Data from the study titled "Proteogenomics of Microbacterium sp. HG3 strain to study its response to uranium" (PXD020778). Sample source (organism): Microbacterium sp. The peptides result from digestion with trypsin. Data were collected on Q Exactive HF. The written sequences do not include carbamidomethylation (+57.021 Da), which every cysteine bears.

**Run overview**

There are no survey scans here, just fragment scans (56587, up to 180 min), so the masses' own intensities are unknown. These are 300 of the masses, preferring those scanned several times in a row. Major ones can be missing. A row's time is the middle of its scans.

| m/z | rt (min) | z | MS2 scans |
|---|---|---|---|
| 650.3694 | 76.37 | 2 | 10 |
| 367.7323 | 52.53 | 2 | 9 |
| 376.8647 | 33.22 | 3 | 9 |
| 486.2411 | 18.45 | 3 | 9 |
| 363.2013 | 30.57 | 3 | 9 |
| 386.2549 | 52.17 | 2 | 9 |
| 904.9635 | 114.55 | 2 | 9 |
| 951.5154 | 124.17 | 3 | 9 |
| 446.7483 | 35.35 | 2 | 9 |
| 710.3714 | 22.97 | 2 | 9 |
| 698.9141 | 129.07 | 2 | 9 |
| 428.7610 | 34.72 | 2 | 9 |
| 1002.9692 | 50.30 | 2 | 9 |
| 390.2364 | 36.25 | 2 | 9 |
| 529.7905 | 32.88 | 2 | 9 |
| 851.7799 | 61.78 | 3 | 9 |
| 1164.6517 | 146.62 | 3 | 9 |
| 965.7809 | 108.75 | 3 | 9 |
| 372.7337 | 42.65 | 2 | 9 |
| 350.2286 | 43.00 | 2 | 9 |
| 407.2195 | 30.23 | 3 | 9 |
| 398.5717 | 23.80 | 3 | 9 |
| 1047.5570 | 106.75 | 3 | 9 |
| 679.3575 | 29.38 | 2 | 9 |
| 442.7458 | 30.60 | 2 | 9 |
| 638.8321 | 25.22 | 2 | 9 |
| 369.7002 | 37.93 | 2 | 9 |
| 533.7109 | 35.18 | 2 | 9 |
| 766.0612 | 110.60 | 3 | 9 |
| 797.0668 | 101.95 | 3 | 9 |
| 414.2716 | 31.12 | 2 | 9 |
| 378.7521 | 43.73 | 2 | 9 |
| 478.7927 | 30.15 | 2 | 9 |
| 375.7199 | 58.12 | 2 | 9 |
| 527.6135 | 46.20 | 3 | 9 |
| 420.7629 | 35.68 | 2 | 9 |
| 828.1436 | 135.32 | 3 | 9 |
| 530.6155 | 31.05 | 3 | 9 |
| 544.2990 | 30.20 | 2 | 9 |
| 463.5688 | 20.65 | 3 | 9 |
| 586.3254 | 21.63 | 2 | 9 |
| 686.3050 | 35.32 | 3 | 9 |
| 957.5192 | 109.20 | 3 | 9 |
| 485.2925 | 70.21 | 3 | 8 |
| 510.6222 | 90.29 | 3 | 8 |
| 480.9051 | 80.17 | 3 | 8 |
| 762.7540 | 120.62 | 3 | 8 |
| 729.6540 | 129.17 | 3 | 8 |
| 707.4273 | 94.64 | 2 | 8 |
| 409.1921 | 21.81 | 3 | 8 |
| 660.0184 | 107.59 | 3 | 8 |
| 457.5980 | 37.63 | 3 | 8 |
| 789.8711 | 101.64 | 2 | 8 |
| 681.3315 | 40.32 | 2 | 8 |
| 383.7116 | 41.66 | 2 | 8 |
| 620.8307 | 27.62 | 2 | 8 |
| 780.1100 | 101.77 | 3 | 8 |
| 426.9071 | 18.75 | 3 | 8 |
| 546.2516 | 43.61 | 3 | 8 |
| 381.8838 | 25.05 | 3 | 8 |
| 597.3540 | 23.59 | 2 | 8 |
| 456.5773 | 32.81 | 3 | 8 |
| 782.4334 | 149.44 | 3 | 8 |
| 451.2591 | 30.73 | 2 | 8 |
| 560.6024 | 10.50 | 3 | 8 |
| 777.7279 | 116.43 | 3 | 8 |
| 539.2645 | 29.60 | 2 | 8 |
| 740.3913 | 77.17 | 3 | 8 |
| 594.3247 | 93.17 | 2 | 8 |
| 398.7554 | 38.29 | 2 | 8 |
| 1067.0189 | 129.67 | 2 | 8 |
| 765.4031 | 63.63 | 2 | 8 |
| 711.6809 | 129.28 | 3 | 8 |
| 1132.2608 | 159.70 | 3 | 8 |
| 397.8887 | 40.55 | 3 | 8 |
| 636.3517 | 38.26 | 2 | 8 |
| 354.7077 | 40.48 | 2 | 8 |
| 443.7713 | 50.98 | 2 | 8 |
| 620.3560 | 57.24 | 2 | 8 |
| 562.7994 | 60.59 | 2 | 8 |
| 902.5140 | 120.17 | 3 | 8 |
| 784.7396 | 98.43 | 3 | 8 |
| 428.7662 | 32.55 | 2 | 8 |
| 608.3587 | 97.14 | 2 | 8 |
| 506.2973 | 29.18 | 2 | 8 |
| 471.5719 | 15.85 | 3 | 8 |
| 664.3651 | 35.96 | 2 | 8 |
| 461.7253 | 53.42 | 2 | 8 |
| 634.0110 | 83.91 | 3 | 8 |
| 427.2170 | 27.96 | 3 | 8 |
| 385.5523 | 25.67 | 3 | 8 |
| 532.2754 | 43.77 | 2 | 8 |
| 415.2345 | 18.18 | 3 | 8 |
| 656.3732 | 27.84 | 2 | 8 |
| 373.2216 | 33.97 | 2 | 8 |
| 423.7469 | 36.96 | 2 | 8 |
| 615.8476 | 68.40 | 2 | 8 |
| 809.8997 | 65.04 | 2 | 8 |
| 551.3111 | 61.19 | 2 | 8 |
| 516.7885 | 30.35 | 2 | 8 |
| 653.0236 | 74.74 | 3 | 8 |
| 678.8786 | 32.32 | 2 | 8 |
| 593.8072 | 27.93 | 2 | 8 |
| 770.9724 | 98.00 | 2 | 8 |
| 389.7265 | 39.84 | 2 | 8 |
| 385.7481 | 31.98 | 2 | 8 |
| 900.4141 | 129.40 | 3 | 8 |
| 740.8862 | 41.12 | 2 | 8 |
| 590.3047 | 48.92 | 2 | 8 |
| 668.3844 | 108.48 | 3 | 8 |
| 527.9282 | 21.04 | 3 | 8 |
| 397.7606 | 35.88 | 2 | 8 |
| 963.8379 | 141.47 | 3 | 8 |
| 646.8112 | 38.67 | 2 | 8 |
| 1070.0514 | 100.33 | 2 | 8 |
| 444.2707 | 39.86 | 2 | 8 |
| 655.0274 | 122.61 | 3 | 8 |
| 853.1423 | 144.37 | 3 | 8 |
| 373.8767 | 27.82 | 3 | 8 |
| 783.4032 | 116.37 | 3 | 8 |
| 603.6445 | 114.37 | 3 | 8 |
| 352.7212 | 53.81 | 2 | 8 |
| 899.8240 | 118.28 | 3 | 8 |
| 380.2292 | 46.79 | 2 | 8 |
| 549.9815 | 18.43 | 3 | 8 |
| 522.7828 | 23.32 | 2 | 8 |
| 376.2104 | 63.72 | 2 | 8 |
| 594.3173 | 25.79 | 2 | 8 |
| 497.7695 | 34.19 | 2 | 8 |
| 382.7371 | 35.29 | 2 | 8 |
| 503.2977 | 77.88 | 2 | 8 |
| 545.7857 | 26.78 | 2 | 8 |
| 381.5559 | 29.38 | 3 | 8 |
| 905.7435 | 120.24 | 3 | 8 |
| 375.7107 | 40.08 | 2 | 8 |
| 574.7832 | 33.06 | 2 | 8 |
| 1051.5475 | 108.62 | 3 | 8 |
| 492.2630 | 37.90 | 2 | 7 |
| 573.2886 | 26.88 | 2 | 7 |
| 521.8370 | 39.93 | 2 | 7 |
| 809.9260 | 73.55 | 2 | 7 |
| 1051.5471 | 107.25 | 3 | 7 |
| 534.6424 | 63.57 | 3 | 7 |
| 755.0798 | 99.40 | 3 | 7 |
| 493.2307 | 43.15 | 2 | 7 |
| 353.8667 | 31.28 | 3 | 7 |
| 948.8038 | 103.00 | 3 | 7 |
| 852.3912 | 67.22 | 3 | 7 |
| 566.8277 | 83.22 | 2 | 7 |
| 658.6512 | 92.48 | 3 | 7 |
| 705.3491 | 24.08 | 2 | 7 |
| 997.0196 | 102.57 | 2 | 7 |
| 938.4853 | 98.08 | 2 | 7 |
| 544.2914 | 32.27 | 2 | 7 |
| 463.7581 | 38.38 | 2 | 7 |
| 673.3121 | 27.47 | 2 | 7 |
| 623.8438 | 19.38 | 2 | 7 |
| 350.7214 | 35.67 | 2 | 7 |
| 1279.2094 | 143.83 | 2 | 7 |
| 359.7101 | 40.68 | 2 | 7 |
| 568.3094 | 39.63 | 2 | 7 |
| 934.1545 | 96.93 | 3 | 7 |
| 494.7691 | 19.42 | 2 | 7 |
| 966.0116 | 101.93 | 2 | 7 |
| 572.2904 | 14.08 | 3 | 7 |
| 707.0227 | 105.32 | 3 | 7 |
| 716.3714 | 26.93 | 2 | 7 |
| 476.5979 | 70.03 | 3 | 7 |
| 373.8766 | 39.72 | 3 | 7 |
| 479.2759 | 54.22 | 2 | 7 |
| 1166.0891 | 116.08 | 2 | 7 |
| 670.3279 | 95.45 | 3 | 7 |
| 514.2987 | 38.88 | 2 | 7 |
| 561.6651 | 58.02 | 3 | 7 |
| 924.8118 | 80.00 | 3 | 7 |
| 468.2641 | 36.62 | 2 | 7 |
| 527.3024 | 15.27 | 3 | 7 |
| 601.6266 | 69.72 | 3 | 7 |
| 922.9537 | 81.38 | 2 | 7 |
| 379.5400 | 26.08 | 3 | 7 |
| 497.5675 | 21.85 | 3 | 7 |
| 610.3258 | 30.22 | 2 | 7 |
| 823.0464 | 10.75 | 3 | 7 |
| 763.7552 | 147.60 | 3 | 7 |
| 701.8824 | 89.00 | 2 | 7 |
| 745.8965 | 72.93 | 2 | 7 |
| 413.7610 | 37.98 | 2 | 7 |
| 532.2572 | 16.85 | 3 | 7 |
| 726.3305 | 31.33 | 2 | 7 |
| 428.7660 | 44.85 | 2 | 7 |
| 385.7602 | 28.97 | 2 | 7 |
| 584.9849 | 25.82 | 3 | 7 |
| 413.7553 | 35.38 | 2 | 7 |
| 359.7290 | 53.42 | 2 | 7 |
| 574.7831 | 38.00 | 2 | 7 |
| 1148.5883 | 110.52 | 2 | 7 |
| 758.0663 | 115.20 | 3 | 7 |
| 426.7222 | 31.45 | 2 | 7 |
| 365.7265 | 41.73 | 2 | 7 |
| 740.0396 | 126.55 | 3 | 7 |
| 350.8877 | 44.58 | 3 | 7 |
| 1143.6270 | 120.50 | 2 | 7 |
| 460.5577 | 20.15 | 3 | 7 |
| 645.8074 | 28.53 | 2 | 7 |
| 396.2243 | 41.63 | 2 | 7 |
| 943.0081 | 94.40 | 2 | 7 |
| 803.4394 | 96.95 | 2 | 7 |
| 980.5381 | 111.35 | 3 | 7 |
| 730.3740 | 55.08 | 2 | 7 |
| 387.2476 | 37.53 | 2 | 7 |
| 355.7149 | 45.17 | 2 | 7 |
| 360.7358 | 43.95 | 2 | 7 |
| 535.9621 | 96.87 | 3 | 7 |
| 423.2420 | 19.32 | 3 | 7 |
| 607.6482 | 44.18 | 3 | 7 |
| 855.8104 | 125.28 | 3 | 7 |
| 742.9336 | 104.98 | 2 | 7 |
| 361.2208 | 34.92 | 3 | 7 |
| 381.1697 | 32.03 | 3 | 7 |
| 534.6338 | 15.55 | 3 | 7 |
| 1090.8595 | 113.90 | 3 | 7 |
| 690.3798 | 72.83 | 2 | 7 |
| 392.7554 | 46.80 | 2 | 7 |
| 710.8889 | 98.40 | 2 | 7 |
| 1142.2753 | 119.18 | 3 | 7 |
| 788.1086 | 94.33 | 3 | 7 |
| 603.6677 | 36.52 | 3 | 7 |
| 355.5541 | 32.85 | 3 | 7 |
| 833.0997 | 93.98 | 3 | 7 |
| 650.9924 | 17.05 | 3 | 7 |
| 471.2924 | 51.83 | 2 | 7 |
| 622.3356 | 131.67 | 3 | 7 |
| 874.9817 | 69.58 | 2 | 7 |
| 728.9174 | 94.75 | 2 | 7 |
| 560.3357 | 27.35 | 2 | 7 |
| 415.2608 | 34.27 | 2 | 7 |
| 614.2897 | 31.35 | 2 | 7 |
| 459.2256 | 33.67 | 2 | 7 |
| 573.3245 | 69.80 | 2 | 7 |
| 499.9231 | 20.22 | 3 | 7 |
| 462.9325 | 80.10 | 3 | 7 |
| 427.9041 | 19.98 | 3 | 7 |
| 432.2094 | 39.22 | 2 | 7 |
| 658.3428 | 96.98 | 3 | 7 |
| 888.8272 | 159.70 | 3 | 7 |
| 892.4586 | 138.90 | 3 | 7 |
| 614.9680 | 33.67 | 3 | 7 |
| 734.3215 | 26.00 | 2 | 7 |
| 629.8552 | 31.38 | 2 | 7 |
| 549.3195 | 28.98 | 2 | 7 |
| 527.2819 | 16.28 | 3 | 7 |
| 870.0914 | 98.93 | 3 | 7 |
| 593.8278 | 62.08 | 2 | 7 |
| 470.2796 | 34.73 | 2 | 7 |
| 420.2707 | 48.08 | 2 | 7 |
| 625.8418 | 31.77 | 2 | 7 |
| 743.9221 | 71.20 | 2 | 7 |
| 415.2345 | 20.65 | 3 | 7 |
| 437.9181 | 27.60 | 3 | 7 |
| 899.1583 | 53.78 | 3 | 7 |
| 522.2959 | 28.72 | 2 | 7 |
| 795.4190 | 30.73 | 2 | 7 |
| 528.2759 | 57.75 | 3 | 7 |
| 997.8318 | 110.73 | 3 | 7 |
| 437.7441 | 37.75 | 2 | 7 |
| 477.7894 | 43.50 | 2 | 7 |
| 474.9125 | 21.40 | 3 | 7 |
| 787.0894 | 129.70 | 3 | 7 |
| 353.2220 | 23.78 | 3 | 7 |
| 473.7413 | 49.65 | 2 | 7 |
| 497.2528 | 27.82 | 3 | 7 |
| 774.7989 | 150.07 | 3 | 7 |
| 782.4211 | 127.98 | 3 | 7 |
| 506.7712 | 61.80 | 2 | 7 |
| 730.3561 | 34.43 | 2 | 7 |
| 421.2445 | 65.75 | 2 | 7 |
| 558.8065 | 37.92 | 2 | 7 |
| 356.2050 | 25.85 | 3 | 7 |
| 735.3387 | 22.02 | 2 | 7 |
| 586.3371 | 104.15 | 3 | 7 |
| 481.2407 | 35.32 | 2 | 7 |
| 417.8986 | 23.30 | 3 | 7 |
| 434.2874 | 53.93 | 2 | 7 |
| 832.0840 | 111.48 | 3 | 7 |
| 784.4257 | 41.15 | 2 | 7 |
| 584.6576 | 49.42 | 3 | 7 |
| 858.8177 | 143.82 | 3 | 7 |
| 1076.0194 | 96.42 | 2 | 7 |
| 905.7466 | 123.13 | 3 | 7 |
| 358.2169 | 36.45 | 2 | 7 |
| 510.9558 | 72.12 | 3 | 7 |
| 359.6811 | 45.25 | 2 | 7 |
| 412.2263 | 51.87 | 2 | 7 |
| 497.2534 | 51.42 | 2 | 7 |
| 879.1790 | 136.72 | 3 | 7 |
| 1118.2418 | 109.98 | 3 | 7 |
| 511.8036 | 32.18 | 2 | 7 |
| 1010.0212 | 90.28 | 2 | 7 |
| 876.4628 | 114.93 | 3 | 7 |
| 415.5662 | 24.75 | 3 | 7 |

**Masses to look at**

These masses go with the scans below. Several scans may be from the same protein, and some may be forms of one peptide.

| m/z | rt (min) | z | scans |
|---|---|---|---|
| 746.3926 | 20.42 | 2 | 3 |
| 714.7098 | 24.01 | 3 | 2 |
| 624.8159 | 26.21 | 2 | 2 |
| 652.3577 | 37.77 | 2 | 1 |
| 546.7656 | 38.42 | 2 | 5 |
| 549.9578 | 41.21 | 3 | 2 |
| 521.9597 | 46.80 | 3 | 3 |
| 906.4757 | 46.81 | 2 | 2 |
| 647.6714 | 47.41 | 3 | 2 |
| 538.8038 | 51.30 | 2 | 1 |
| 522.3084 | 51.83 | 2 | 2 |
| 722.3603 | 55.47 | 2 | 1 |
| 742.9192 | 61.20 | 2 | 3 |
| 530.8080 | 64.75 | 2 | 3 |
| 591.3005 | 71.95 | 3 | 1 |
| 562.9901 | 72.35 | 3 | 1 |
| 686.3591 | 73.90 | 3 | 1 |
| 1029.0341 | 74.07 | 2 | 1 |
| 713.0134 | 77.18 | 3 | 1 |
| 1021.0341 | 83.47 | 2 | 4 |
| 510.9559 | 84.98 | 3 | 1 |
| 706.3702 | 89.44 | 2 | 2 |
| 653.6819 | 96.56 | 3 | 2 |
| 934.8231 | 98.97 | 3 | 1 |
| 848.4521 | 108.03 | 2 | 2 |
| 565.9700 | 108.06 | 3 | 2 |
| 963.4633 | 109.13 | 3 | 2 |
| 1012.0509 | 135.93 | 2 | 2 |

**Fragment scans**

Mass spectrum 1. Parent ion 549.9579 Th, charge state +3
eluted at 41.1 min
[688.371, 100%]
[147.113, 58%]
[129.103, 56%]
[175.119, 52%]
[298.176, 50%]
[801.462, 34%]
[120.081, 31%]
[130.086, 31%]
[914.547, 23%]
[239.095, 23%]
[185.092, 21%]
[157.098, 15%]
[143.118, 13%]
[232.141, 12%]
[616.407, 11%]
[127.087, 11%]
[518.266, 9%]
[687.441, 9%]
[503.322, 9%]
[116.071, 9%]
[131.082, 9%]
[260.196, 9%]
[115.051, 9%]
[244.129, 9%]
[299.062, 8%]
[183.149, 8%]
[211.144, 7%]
Annotation: y1 at 147.113, y2 at 260.196, y5 at 503.322, y6 at 616.407, y7 at 687.441, b2 at 115.051, y1-H2O at 129.103, y1-NH3 at 130.086, internal TAA at 244.129
First choice: GGPGM(ox)REM(ox)LAITAAIK
P(correct): 90%

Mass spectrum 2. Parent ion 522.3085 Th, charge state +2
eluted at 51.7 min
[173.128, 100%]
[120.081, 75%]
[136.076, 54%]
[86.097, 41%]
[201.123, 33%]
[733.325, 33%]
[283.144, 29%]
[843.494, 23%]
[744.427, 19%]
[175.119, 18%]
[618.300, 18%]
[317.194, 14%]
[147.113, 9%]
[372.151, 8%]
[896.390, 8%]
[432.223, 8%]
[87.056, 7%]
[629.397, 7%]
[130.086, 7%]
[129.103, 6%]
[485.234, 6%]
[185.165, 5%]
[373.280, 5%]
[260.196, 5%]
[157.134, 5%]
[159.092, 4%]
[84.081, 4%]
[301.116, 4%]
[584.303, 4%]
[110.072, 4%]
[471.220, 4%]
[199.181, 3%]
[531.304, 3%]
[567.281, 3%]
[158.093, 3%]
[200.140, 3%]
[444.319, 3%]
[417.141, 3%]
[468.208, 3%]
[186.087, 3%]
Annotation: y1 at 147.113, y2 at 260.196, y3 at 373.280, y4 at 444.319, y6 at 629.397, y7 at 744.427, y8 at 843.494, b2 at 201.123, y1-H2O at 129.103, y1-NH3 at 130.086, a2 at 173.128, internal NA-CO at 158.093, internal NA at 186.087, internal DNA at 301.116, internal DNAA at 372.151, imm K-NH3 at 84.081, imm L/I at 86.097, imm N at 87.056
First choice: SLVDNAALIK
P(correct): 99%

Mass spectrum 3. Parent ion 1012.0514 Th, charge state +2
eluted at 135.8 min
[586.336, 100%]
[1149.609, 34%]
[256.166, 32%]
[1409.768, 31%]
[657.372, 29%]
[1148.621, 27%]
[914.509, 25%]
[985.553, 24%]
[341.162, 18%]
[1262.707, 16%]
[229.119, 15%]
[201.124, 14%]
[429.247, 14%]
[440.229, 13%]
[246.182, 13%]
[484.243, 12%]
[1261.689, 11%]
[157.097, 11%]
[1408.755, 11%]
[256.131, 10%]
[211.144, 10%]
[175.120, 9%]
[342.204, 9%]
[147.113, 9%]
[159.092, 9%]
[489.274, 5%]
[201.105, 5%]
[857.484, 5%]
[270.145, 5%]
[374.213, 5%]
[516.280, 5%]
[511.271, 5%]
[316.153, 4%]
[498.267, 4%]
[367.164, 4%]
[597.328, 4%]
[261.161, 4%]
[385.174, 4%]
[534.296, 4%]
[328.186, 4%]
Annotation: y1 at 147.113, y2 at 246.182, y5 at 586.336, y6 at 657.372, y8 at 857.484, y9 at 914.509, y10 at 985.553, y11 at 1148.621, y12 at 1261.689, y13 at 1408.755, b2 at 229.119, b3 at 342.204, b6-H2O at 597.328, a2 at 201.124, internal FL at 261.161, internal DLS at 316.153, internal PGW at 341.162, internal PGWV at 440.229, imm W at 159.092
First choice: LDLSSVFLYAGSIAPGWVK
P(correct): 99%

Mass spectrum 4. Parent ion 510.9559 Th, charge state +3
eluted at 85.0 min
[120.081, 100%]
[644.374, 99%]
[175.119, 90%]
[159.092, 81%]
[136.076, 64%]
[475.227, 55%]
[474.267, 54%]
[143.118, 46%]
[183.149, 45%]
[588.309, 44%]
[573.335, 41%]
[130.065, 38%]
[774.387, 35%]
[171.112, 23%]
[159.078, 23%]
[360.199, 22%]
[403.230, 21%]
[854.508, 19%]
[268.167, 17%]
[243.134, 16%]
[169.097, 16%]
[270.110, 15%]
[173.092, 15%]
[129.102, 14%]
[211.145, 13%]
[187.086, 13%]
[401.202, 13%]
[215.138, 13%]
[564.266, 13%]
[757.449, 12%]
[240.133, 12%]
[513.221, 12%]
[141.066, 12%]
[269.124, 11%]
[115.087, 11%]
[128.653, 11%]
Annotation: y1 at 175.119, y3 at 403.230, y4 at 474.267, y5 at 573.335, y6 at 644.374, y7 at 757.449, y8 at 854.508, b2 at 159.078, b4 at 401.202, b2-H2O at 141.066, b3-H2O at 270.110, internal AV-CO at 143.118, internal AV at 171.112, internal PI-CO at 183.149, internal PI at 211.145, internal EL-CO at 215.138, internal EL at 243.134, imm Y at 136.076
First choice: ASELIYPIAVAVER
P(correct): 99%
Looks chimeric with: ATGDPAVFWLDANR, 3+, precursor 511.59. Ions: b2 at 173.092, y3 at 360.199, y4 at 475.227, y5 at 588.309, y6 at 774.387

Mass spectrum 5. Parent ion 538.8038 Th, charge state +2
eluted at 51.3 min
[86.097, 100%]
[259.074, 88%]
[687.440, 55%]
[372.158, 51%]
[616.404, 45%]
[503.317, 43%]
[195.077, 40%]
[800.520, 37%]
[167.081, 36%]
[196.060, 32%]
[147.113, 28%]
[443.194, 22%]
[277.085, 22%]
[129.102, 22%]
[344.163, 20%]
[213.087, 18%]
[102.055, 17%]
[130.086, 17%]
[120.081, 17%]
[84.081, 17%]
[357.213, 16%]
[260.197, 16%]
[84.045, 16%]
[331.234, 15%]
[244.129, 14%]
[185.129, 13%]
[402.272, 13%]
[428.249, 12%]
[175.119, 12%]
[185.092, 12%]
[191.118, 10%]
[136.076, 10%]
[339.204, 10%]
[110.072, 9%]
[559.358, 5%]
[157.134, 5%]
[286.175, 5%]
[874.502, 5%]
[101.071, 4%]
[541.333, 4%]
Against scan 1, the neutral mass is about 571.26 Da lighter. Shared peaks include scan 1's y1, y2, y5, y6 and y7.
Annotation: y1 at 147.113, y2 at 260.197, y3 at 331.234, y4 at 402.272, y5 at 503.317, y6 at 616.404, y7 at 687.440, y8 at 800.520, b2 at 277.085, y1-H2O at 129.102, y1-NH3 at 130.086, b2-CH4SO at 213.087, b2-H2O at 259.074, b3-H2O at 372.158, b4-H2O at 443.194, a1 at 102.055, internal LA-CO at 157.134, internal LA at 185.129, internal TAA at 244.129, internal AIT at 286.175, internal AITA at 357.213, imm E-H2O at 84.045, imm K-NH3 at 84.081, imm L/I at 86.097
First choice: EM(ox)LAITAAIK
P(correct): 99%

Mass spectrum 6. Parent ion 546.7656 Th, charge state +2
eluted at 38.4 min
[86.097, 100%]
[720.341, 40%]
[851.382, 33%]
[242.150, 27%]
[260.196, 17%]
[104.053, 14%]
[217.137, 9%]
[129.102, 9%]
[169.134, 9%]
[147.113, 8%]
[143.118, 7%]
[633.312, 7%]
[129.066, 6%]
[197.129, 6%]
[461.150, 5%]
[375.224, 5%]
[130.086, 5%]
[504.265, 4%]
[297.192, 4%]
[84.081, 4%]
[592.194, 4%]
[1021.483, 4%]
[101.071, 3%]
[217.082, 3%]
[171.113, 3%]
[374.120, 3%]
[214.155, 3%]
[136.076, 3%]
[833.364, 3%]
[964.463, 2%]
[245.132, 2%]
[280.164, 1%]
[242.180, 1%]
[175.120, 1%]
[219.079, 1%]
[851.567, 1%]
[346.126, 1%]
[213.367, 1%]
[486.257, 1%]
Annotation: y1 at 147.113, y2 at 260.196, y3 at 375.224, y4 at 504.265, y5 at 633.312, y6 at 720.341, y7 at 851.382, y8 at 964.463, y9 at 1021.483, b2 at 129.066, b3 at 242.150, y1-H2O at 129.102, y1-NH3 at 130.086, y4-H2O at 486.257, y7-H2O at 833.364, a2 at 101.071, a3 at 214.155, internal GL-CO at 143.118, internal GL at 171.113, internal SE at 217.082, internal LM-CO at 217.137, internal MS at 219.079, internal LM at 245.132, internal SEE at 346.126, internal EED at 374.120, internal SEED at 461.150, imm K-NH3 at 84.081, imm L/I at 86.097, imm M at 104.053
First choice: AGLMSEEDLK
P(correct): 99%

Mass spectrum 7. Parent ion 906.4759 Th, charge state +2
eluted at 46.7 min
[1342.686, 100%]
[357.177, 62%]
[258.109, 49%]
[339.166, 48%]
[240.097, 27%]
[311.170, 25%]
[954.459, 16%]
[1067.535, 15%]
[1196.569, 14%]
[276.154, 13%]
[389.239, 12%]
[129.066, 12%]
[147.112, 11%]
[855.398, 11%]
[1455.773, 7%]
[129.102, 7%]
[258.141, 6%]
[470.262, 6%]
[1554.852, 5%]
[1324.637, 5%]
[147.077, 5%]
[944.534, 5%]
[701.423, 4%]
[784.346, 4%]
Annotation: y1 at 147.112, y2 at 276.154, y3 at 389.239, y7 at 701.423, y9 at 944.534, y13 at 1342.686, y14 at 1455.773, y15 at 1554.852, b2 at 258.109, b3 at 357.177, b4 at 470.262, b13 at 1324.637, y1-H2O at 129.102, y2-H2O at 258.141, b2-H2O at 240.097, b3-H2O at 339.166
First choice: EQVLPGEDKDAAAVLEK
P(correct): 99%

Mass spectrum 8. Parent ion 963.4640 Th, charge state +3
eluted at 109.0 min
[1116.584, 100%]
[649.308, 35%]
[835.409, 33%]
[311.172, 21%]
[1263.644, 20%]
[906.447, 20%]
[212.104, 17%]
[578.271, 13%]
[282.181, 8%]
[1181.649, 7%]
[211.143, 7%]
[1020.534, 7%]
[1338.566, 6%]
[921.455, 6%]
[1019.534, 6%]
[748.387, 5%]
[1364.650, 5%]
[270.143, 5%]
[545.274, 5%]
Annotation: y5 at 578.271, y6 at 649.308, y8 at 835.409, y9 at 906.447, y10 at 1019.534, y11 at 1116.584, y12 at 1263.644, b3-H2O at 270.143, internal PL at 211.143, internal PN at 212.104, internal PLA at 282.181, internal VPN at 311.172, internal PNVYA at 545.274, y10 13C at 1020.534
First choice: TSVPNVYAVGDCTNFFPLASVASMQGR
P(correct): 90%

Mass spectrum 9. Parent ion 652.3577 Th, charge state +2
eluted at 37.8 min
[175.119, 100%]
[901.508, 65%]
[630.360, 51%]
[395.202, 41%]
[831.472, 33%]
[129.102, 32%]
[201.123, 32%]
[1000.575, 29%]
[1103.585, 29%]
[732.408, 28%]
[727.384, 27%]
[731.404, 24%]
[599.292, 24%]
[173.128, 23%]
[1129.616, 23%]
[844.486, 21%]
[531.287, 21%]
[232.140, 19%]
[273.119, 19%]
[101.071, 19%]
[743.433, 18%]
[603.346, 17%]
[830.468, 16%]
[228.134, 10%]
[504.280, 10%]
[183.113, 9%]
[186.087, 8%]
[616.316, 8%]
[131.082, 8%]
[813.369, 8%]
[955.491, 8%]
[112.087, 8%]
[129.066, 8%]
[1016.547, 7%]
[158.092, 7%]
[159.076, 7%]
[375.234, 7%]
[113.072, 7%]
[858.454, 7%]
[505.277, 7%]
Annotation: y1 at 175.119, y3 at 375.234, y4 at 504.280, y5 at 603.346, y6 at 731.404, y7 at 830.468, b2 at 201.123, y1-NH3 at 158.092, b2-H2O at 183.113, a2 at 173.128, internal SGQ at 273.119, imm Q at 101.071, imm R-NH3 at 112.087, y6 13C at 732.408, y7 13C at 831.472
First choice: LSSGQVQVELSR with an M+1 precursor
P(correct): 95%
Competing matches: LSSGQ(deam)VQVELSR (confidence 5%)
The extra dalton could be deamidation or an isotope peak.

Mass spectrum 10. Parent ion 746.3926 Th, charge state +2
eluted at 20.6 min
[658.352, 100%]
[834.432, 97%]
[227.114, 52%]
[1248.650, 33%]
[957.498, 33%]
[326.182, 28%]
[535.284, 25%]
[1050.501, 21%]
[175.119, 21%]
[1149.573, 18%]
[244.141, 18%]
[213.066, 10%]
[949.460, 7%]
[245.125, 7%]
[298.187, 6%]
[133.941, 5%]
Annotation: y1 at 175.119, y5 at 535.284, y8 at 834.432, y9 at 949.460, y10 at 1050.501, y11 at 1149.573, y12 at 1248.650, b2 at 244.141, b6 at 658.352, b9 at 957.498, y2-NH3 at 245.125, b2-NH3 at 227.114, b3-NH3 at 326.182
First choice: SRVVTDGIEATTSR
P(correct): 99%

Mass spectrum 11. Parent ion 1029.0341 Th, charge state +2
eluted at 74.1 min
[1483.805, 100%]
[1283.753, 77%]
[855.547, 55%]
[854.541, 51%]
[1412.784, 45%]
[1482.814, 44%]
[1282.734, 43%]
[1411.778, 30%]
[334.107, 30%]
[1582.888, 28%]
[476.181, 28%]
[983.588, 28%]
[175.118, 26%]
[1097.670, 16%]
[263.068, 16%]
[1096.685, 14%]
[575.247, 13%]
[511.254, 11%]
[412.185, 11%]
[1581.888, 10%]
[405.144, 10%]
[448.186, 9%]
Annotation: y1 at 175.118, y8 at 854.541, y9 at 983.588, y10 at 1096.685, y12 at 1282.734, y13 at 1411.778, y14 at 1482.814, y15 at 1581.888, b4 at 405.144, b5 at 476.181, b6 at 575.247, b5-CH4SO at 412.185, b6-CH4SO at 511.254, a5 at 448.186, internal M(ox)D at 263.068, internal AM(ox)D at 334.107, y8 13C at 855.547, y13 13C at 1412.784
First choice: AAM(ox)DAVAEGEIEPGTVIVIR
P(correct): 90%

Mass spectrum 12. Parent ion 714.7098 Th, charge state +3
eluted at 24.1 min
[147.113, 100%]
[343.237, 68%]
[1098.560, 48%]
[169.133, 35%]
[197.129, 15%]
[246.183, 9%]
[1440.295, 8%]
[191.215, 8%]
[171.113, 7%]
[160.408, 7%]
Annotation: y1 at 147.113, y2 at 246.183, y3 at 343.237, b2 at 171.113, b12 at 1098.560, internal PV-CO at 169.133, internal PV at 197.129
First choice: GLTATRPSAAGDDRTESIPVK
P(correct): 90%

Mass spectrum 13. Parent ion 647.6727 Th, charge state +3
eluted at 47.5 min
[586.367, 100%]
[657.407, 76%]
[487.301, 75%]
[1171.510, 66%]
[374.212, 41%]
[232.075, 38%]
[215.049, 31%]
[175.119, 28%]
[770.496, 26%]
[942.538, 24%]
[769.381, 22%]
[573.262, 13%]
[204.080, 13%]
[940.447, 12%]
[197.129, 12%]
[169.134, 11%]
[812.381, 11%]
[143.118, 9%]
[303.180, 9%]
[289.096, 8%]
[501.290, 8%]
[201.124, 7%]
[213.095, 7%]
Annotation: y1 at 175.119, y2 at 303.180, y3 at 374.212, y4 at 487.301, y5 at 586.367, y6 at 657.407, y7 at 770.496, y9 at 942.538, b2 at 232.075, b5 at 573.262, b7 at 769.381, b11 at 1171.510, a2 at 204.080, internal PV-CO at 169.134, internal PV at 197.129, internal VT at 201.124, internal CQ at 289.096
First choice: ACQGRPVTEGDLAVLAQR
P(correct): 99%

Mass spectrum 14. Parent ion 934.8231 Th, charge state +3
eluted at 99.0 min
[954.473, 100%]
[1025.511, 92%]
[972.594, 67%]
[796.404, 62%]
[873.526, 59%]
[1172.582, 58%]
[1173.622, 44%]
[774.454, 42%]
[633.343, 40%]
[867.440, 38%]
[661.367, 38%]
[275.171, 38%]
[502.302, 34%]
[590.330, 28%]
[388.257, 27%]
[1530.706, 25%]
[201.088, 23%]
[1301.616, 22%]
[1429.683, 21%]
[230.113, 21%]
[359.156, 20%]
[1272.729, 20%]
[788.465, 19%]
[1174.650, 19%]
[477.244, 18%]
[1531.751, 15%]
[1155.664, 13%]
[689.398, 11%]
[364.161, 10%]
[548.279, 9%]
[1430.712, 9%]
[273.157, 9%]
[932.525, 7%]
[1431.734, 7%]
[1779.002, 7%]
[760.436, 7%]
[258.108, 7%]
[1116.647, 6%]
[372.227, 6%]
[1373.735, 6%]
Annotation: y3 at 275.171, y4 at 388.257, y5 at 502.302, y6 at 633.343, y7 at 796.404, y8 at 867.440, y9 at 954.473, y10 at 1025.511, y11 at 1172.582, y12 at 1301.616, y14 at 1429.683, y15 at 1530.706, b5 at 548.279, b6 at 661.367, b7 at 774.454, b8 at 873.526, b9 at 972.594, b11 at 1116.647, b13 at 1272.729, b12-H2O at 1155.664, internal AE at 201.088, internal TGA at 230.113, internal GAE at 258.108, internal TGAE at 359.156, internal PEH at 364.161, internal LPEH at 477.244, internal PEHLI at 590.330, internal PEHLIV at 689.398
First choice: ALPEHLIVVGSGVTGAEFASAYMNLGAK
P(correct): 99%

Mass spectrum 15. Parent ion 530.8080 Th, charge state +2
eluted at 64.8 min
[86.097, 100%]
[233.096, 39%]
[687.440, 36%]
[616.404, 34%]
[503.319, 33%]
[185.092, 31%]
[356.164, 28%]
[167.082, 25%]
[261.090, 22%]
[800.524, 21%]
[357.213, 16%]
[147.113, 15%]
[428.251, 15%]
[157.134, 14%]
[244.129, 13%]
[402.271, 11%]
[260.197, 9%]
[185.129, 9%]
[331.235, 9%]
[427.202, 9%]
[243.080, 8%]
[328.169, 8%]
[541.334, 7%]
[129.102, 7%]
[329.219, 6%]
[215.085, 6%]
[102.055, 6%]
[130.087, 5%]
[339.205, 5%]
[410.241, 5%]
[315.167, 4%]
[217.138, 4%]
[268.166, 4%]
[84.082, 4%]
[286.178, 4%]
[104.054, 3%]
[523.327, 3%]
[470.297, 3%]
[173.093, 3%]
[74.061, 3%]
Against scan 5, the neutral mass is about 15.99 Da lighter. Recurring here: that scan's y1, y2, y3, y4, y5, y6, y7 and y8. Moved by the same mass: scan 5's b2 to 261.090.
Annotation: y1 at 147.113, y2 at 260.197, y3 at 331.235, y4 at 402.271, y5 at 503.319, y6 at 616.404, y7 at 687.440, y8 at 800.524, b2 at 261.090, y1-H2O at 129.102, y1-NH3 at 130.087, b2-H2O at 243.080, b3-H2O at 356.164, b4-H2O at 427.202, a1 at 102.055, a2 at 233.096, internal LA-CO at 157.134, internal TA at 173.093, internal LA at 185.129, internal TAA at 244.129, internal AIT-H2O at 268.166, internal AIT at 286.178, internal AITA at 357.213, imm T at 74.061, imm K-NH3 at 84.082, imm L/I at 86.097, imm M at 104.054
First choice: EMLAITAAIK
P(correct): 99%

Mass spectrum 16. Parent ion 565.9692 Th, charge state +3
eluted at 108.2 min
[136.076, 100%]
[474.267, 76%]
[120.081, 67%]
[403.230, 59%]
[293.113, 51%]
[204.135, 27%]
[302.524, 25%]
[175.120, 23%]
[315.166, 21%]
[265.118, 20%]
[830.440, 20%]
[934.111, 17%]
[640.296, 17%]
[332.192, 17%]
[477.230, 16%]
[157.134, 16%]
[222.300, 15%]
Annotation: y2 at 204.135, y3 at 332.192, y4 at 403.230, y5 at 474.267, y8 at 830.440, b2 at 293.113, b5 at 640.296, y3-NH3 at 315.166, a2 at 265.118, internal EIYA at 477.230, imm Y at 136.076
First choice: YEIYAIINELAAQGK
P(correct): 99%

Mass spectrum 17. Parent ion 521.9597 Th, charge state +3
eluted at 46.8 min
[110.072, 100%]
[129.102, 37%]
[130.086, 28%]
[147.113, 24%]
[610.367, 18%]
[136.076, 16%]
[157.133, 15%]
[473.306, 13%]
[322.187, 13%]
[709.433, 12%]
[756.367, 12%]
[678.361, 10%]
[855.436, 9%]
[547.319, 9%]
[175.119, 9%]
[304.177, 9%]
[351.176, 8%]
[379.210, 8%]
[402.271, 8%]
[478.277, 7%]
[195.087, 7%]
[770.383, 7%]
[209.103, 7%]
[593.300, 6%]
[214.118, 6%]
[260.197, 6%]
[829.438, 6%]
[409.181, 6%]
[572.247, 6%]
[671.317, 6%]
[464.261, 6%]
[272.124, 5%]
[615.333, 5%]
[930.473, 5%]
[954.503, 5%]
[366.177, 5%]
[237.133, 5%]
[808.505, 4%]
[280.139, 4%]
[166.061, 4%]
Annotation: y1 at 147.113, y2 at 260.197, y4 at 402.271, y5 at 473.306, y6 at 610.367, y7 at 709.433, y8 at 808.505, b3 at 322.187, b4 at 379.210, b5 at 478.277, b6 at 593.300, b7 at 756.367, b8 at 855.436, b9 at 954.503, y1-H2O at 129.102, y1-NH3 at 130.086, b3-H2O at 304.177, a2 at 157.133, internal HG at 195.087, internal HA at 209.103, internal AAA at 214.118, internal VH at 237.133, internal GVD at 272.124, internal HAA at 280.139, internal HAAA at 351.176, internal HGVD at 409.181, imm H at 110.072, imm Y at 136.076
First choice: ALHGVDYVVHAAALK
P(correct): 99%

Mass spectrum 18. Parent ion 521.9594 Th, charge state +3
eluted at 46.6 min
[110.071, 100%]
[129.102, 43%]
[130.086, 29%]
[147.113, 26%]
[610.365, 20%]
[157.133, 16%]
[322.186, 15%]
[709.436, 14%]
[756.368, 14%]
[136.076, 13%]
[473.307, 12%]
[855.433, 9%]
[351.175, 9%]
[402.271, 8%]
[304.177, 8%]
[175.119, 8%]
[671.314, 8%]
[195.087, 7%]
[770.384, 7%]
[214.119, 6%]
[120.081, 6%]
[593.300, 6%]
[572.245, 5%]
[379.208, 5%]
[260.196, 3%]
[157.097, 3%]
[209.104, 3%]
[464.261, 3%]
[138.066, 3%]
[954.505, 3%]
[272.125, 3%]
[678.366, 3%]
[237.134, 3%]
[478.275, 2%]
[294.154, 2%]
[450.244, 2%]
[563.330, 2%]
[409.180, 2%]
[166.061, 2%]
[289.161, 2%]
The same precursor as scan 17 and at about the same time. Shared peaks include scan 17's b8, b9, y1, y2, y4, y5, y6 and y7.
Annotation: y1 at 147.113, y2 at 260.196, y4 at 402.271, y5 at 473.307, y6 at 610.365, y7 at 709.436, b3 at 322.186, b4 at 379.208, b5 at 478.275, b6 at 593.300, b7 at 756.368, b8 at 855.433, b9 at 954.505, y1-H2O at 129.102, y1-NH3 at 130.086, b3-H2O at 304.177, a2 at 157.133, internal GV at 157.097, internal HG at 195.087, internal HA at 209.104, internal AAA at 214.119, internal VH at 237.134, internal GVD at 272.125, internal HGV at 294.154, internal HAAA at 351.175, internal HGVD at 409.180, imm H at 110.071, imm Y at 136.076
First choice: ALHGVDYVVHAAALK
P(correct): 99%

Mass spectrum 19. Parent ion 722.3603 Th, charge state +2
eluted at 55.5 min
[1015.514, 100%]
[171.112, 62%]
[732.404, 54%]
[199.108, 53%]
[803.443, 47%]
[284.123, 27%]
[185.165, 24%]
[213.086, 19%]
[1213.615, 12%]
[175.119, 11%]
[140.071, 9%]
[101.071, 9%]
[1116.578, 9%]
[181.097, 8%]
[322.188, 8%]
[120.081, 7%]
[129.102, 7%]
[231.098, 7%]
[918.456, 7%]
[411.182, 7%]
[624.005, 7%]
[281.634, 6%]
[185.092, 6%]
Annotation: y1 at 175.119, y2 at 322.188, y6 at 732.404, y7 at 803.443, y9 at 1015.514, y10 at 1116.578, y11 at 1213.615, b2 at 231.098, b2-H2O at 213.086, internal TP-CO at 171.112, internal TP-H2O at 181.097, internal TP at 199.108, internal PDA at 284.123, imm F at 120.081
First choice: ETPTPDAPAIEFR
P(correct): 99%

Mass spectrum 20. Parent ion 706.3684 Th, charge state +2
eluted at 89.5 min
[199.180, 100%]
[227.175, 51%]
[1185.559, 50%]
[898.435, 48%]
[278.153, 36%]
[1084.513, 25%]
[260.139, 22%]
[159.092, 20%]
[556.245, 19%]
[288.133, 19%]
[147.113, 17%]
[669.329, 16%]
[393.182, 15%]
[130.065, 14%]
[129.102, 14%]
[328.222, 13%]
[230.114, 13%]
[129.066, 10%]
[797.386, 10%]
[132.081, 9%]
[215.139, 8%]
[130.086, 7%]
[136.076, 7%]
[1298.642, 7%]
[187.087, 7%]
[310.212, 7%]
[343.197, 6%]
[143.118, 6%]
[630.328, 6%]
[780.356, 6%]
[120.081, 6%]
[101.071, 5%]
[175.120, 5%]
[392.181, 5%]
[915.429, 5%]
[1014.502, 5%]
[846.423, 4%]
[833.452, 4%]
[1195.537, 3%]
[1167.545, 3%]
Annotation: y1 at 147.113, y2 at 278.153, y3 at 393.182, y4 at 556.245, y5 at 669.329, y6 at 797.386, y7 at 898.435, y8 at 1084.513, y9 at 1185.559, y10 at 1298.642, b2 at 227.175, b3 at 328.222, y1-H2O at 129.102, y1-NH3 at 130.086, y6-NH3 at 780.356, y9-H2O at 1167.545, b3-H2O at 310.212, a2 at 199.180, internal LT at 215.139, internal TQ at 230.114, internal TW-CO at 260.139, internal TW at 288.133, internal TQL at 343.197, internal LYD at 392.181, imm Q at 101.071, imm Y at 136.076, imm W at 159.092
First choice: ILTWTQLYDMK
P(correct): 99%

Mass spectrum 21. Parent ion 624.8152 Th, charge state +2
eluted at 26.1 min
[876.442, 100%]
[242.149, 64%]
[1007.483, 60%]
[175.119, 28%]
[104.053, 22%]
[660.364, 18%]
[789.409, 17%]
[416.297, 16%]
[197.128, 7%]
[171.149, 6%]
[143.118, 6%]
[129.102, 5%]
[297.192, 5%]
Compared with scan 6, this peptide measures about 156.10 Da heavier. Recurring here: that scan's b3. Shifted by that mass: that scan's y2 to 416.297 (y3 here), y4 to 660.364 (y5 here), y5 to 789.409 (y6 here), y6 to 876.442 (y7 here), y7 to 1007.483 (y8 here).
Annotation: y1 at 175.119, y3 at 416.297, y5 at 660.364, y6 at 789.409, y7 at 876.442, y8 at 1007.483, b3 at 242.149, imm M at 104.053
First choice: AGLMSEEDLKR
P(correct): 99%

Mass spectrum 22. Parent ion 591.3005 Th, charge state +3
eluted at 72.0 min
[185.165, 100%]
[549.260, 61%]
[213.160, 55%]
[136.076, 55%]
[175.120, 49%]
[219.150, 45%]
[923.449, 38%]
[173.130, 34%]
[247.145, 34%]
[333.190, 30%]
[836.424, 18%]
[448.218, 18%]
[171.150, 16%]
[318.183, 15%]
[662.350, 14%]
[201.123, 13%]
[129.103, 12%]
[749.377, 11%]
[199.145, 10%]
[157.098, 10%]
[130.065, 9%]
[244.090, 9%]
Annotation: y1 at 175.120, y3 at 333.190, y4 at 448.218, y5 at 549.260, y6 at 662.350, y7 at 749.377, y8 at 836.424, y9 at 923.449, b2 at 247.145, b3 at 318.183, a2 at 219.150, internal SL-CO at 173.130, internal SL at 201.123, imm Y at 136.076
First choice: VFAAYPSLSSSITDASR
P(correct): 99%

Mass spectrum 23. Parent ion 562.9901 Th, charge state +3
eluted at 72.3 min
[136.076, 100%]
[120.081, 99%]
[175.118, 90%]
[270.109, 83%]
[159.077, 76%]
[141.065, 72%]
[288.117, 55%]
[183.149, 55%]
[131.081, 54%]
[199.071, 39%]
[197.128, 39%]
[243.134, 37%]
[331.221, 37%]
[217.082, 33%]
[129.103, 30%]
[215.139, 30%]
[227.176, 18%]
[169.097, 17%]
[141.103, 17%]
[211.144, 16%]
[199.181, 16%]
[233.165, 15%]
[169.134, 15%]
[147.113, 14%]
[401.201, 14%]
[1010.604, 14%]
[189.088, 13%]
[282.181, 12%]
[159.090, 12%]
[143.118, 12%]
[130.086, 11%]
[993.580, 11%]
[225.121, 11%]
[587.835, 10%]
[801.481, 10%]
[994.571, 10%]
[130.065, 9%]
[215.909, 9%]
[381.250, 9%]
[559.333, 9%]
Compared with scan 4, the neutral mass is about 156.10 Da heavier. Recurring here: that scan's b2, b4 and y1. Moved by the same mass: that scan's y3 to 559.333 (y4 here), y8 to 1010.604 (y9 here).
Annotation: y1 at 175.118, y2 at 331.221, y4 at 559.333, y9 at 1010.604, b2 at 159.077, b3 at 288.117, b4 at 401.201, y9-NH3 at 993.580, b2-H2O at 141.065, b3-H2O at 270.109, a2 at 131.081, internal PI-CO at 183.149, internal SE-CO at 189.088, internal SE-H2O at 199.071, internal LI-CO at 199.181, internal PI at 211.144, internal EL-CO at 215.139, internal SE at 217.082, internal EL-H2O at 225.121, internal LI at 227.176, internal EL at 243.134, internal PIA at 282.181, internal PIAV at 381.250, imm Y at 136.076
First choice: ASELIYPIAVAVERR
P(correct): 99%

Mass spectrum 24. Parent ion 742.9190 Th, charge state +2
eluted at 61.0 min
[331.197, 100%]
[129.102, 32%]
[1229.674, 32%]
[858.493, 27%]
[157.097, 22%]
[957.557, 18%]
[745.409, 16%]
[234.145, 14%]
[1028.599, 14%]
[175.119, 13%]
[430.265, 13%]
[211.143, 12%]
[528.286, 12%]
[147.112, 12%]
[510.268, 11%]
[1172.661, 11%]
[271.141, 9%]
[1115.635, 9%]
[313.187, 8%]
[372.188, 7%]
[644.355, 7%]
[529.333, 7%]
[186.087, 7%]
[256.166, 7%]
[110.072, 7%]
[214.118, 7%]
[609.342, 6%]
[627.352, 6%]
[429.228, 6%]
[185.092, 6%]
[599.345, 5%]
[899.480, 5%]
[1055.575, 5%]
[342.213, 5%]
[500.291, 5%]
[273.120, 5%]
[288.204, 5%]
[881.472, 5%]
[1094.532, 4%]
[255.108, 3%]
Annotation: y1 at 147.112, y2 at 234.145, y3 at 331.197, y4 at 430.265, y5 at 529.333, y6 at 644.355, y7 at 745.409, y8 at 858.493, y9 at 957.557, y10 at 1028.599, y11 at 1115.635, y12 at 1172.661, y13 at 1229.674, b2 at 157.097, b3 at 256.166, b4 at 313.187, b8 at 627.352, b12 at 1055.575, b7-H2O at 510.268, b8-H2O at 609.342, a2 at 129.102, internal PS at 185.092, internal GVG at 214.118, internal GVGG at 271.141, internal GGSA at 273.120
First choice: VGVGGSAVLTDVVPSK
P(correct): 99%

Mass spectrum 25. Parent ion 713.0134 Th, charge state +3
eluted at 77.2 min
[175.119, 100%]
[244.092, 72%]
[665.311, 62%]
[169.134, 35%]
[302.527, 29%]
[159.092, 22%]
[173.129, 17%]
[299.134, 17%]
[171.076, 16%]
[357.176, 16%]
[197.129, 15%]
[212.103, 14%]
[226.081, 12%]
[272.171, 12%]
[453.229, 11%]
Annotation: y1 at 175.119, y3 at 453.229, y5 at 665.311, b2 at 244.092, b3 at 357.176, b2-H2O at 226.081, imm W at 159.092
First choice: DQLLAHGTELAWHPDFMR
P(correct): 90%

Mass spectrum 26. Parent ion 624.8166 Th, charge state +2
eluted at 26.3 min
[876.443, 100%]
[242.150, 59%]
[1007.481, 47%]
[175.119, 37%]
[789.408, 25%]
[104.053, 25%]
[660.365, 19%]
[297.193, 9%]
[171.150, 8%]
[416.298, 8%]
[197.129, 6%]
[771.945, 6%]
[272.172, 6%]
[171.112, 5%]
The same precursor as scan 21 and at about the same time. Shared peaks include that scan's b3, y1, y3, y5, y6, y7 and y8.
Annotation: y1 at 175.119, y3 at 416.298, y5 at 660.365, y6 at 789.408, y7 at 876.443, y8 at 1007.481, b3 at 242.150, internal GL at 171.112, imm M at 104.053
First choice: AGLMSEEDLKR
P(correct): 99%

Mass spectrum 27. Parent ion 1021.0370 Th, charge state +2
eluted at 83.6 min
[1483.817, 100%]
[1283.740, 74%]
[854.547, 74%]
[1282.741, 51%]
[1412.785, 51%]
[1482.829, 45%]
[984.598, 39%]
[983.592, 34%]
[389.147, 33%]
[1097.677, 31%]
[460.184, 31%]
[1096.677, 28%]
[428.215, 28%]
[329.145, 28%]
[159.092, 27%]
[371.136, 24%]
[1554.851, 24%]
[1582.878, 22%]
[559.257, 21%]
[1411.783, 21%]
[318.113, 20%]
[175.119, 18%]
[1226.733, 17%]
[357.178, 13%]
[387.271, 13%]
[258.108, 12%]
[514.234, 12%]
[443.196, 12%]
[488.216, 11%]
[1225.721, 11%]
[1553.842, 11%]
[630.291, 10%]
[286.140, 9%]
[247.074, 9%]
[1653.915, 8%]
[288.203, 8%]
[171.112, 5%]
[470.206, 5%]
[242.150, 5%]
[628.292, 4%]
Against scan 11, the neutral mass is about 15.99 Da lighter. Recurring here: that scan's y1, y8, y9, y10, y12, y13 and y14. Moved by the same mass: scan 11's b4 to 389.147, b5 to 460.184, b6 to 559.257.
Annotation: y1 at 175.119, y2 at 288.203, y3 at 387.271, y8 at 854.547, y9 at 983.592, y10 at 1096.677, y11 at 1225.721, y12 at 1282.741, y13 at 1411.783, y14 at 1482.829, b4 at 389.147, b5 at 460.184, b6 at 559.257, b7 at 630.291, b4-H2O at 371.136, internal AV at 171.112, internal AVA at 242.150, internal MD at 247.074, internal AEG at 258.108, internal DAV at 286.140, internal AMD at 318.113, internal DAVA at 357.178, y9 13C at 984.598, y10 13C at 1097.677, y11 13C at 1226.733, y12 13C at 1283.740
First choice: AAMDAVAEGEIEPGTVIVIR
P(correct): 99%

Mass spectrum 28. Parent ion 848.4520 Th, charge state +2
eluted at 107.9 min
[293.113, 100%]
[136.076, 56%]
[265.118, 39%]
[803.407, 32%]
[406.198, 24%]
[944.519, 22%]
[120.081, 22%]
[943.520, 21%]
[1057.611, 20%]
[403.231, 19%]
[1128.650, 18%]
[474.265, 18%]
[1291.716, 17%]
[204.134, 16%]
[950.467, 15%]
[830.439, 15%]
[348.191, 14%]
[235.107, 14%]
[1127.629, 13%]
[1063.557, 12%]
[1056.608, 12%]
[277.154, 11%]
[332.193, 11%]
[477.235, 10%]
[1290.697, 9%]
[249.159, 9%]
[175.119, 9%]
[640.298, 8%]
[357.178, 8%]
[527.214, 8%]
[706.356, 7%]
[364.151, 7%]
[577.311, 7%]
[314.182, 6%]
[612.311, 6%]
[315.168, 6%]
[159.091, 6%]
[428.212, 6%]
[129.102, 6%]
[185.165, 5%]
Same neutral mass as scan 16, in a different charge state and at about the same time. Recurring here: that scan's b2, b5, y2, y3, y4, y5 and y8.
Annotation: y2 at 204.134, y3 at 332.193, y4 at 403.231, y5 at 474.265, y8 at 830.439, y9 at 943.520, y10 at 1056.608, y11 at 1127.629, y12 at 1290.697, b2 at 293.113, b3 at 406.198, b5 at 640.298, y1-H2O at 129.102, y3-H2O at 314.182, y3-NH3 at 315.168, a2 at 265.118, internal YA at 235.107, internal IY-CO at 249.159, internal IY at 277.154, internal IYA at 348.191, internal INE at 357.178, internal NELA at 428.212, internal EIYA at 477.235, imm Y at 136.076, y9 13C at 944.519
First choice: YEIYAIINELAAQGK
P(correct): 99%

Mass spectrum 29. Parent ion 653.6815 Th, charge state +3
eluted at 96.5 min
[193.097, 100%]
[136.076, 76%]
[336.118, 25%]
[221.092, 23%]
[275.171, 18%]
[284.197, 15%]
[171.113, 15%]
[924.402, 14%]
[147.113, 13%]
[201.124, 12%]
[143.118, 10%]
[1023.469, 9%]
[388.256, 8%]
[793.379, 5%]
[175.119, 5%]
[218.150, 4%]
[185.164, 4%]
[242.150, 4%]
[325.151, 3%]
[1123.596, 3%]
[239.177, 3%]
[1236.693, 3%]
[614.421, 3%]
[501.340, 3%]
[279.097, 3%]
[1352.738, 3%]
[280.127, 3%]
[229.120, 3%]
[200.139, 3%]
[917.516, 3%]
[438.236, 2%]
Annotation: y1 at 147.113, y2 at 218.150, y3 at 275.171, y4 at 388.256, y5 at 501.340, y6 at 614.421, b2 at 221.092, b3 at 336.118, y2-H2O at 200.139, y2-NH3 at 201.124, y11-NH3 at 1236.693, a2 at 193.097, internal LG-CO at 143.118, internal LG at 171.113, internal DL at 229.120, internal LGA at 242.150, internal YD at 279.097, internal LLG at 284.197, imm Y at 136.076
First choice: GYDLDAAERAPWLLLGAK
P(correct): 90%

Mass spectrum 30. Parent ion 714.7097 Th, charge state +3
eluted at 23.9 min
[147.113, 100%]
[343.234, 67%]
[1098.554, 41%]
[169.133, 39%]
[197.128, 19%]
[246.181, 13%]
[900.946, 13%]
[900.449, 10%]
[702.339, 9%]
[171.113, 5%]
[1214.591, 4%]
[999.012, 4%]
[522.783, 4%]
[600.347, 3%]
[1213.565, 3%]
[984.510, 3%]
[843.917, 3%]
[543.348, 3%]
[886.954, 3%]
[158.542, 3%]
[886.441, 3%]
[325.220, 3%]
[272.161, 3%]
The same precursor as scan 12 and at about the same time. The peaks in common include that scan's b2, b12, y1, y2 and y3.
Annotation: y1 at 147.113, y2 at 246.181, y3 at 343.234, y5 at 543.348, y9++ at 522.783, b2 at 171.113, b3 at 272.161, b6 at 600.347, b12 at 1098.554, b17++ at 843.917, b18++ at 900.449, internal PV-CO at 169.133, internal PV at 197.128, b18++ 13C at 900.946
First choice: GLTATRPSAAGDDRTESIPVK
P(correct): 99%

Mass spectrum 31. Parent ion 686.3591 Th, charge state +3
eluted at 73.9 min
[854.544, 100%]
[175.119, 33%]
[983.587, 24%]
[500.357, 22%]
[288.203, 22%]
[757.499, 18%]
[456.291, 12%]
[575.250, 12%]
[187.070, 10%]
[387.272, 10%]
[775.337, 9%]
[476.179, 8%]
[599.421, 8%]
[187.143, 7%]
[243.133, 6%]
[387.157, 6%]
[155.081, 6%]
Same neutral mass as scan 11, in a different charge state and at about the same time. Recurring here: that scan's b5, b6, y1, y8 and y9.
Annotation: y1 at 175.119, y2 at 288.203, y3 at 387.272, y4 at 500.357, y5 at 599.421, y7 at 757.499, y8 at 854.544, y9 at 983.587, b5 at 476.179, b6 at 575.250, b8 at 775.337, internal PG at 155.081, internal DA at 187.070, internal EI at 243.133
First choice: AAM(ox)DAVAEGEIEPGTVIVIR
P(correct): 99%

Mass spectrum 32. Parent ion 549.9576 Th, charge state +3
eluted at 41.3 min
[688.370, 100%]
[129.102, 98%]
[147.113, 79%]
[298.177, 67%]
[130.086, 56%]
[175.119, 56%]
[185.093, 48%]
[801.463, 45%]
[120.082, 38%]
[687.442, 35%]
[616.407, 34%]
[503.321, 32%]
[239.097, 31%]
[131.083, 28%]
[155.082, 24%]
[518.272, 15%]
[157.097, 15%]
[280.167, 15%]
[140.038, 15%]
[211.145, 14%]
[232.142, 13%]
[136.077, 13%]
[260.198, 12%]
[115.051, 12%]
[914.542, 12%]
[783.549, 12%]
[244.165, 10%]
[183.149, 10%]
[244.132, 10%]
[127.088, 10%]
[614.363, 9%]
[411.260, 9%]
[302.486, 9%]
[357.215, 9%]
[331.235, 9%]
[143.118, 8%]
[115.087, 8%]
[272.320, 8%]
Same precursor as scan 1 and at about the same time. Recurring here: scan 1's b2, y1, y2, y5, y6 and y7.
Annotation: y1 at 147.113, y2 at 260.198, y3 at 331.235, y5 at 503.321, y6 at 616.407, y7 at 687.442, b2 at 115.051, y1-H2O at 129.102, y1-NH3 at 130.086, internal TAA at 244.132, internal AITA at 357.215
First choice: GGPGM(ox)REM(ox)LAITAAIK
P(correct): 90%

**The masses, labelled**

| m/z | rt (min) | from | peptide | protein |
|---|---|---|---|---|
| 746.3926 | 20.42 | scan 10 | SRVVTDGIEATTSR | ilvD |
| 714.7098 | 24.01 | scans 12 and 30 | GLTATRPSAAGDDRTESIPVK | - |
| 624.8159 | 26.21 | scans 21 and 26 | AGLMSEEDLKR | ilvD |
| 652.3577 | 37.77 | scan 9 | LSSGQVQVELSR with an M+1 precursor | - |
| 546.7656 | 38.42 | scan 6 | AGLMSEEDLK | ilvD |
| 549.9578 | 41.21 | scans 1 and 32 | GGPGM(ox)REM(ox)LAITAAIK | ilvD |
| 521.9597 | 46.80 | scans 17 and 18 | ALHGVDYVVHAAALK | - |
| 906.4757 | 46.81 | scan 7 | EQVLPGEDKDAAAVLEK | NAD(P)H-quinone dehydrogenase (A0AAD3ZYS6) |
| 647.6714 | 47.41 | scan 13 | ACQGRPVTEGDLAVLAQR | nrdR |
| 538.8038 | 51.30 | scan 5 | EM(ox)LAITAAIK | ilvD |
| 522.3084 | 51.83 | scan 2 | SLVDNAALIK | - |
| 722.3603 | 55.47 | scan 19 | ETPTPDAPAIEFR | - |
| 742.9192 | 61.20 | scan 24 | VGVGGSAVLTDVVPSK | NAD(P)H-quinone dehydrogenase (A0AAD3ZYS6) |
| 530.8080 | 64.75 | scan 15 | EMLAITAAIK | ilvD |
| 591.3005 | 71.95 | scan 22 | VFAAYPSLSSSITDASR | NAD(P)H-quinone dehydrogenase (A0AAD3ZYS6) |
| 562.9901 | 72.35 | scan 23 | ASELIYPIAVAVERR | NAD(P)H-quinone dehydrogenase (A0AAD3ZYS6) |
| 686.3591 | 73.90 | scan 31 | AAM(ox)DAVAEGEIEPGTVIVIR | ilvD |
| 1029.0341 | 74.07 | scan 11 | AAM(ox)DAVAEGEIEPGTVIVIR | ilvD |
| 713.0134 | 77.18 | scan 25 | DQLLAHGTELAWHPDFMR | - |
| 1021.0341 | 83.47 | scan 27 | AAMDAVAEGEIEPGTVIVIR | ilvD |
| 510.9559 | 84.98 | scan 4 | ASELIYPIAVAVER | NAD(P)H-quinone dehydrogenase (A0AAD3ZYS6) |
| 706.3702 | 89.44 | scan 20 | ILTWTQLYDMK | NAD(P)H-quinone dehydrogenase (A0AAD3ZYS6) |
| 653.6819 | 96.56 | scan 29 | GYDLDAAERAPWLLLGAK | - |
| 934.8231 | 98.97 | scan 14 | ALPEHLIVVGSGVTGAEFASAYMNLGAK | NAD(P)H-quinone dehydrogenase (A0AAD3ZYS6) |
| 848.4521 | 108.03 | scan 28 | YEIYAIINELAAQGK | - |
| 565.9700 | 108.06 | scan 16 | YEIYAIINELAAQGK | - |
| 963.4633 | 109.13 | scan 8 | TSVPNVYAVGDCTNFFPLASVASMQGR | NAD(P)H-quinone dehydrogenase (A0AAD3ZYS6) |
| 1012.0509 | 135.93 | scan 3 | LDLSSVFLYAGSIAPGWVK | ilvD |

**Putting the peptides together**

- Scans 1, 3, 5, 6, 10, 11, 15, 21, 26, 27, 31 and 32: 7 peptides of Dihydroxy-acid dehydratase (ilvD, A0AAD3X7C0, Microbacterium maritypicum). These scans cover residues 18-31, 148-166, 189-199, 431-450 and 456-471 of its 572 residues.
- Scans 4, 7, 8, 14, 20, 22, 23 and 24: 8 peptides of NAD(P)H-quinone dehydrogenase (F6W70_15255, A0AAD3ZYS6, Microbacterium maritypicum). These scans cover residues 44-59, 181-219, 227-243, 319-345, 435-449 and 458-474 of its 482 residues.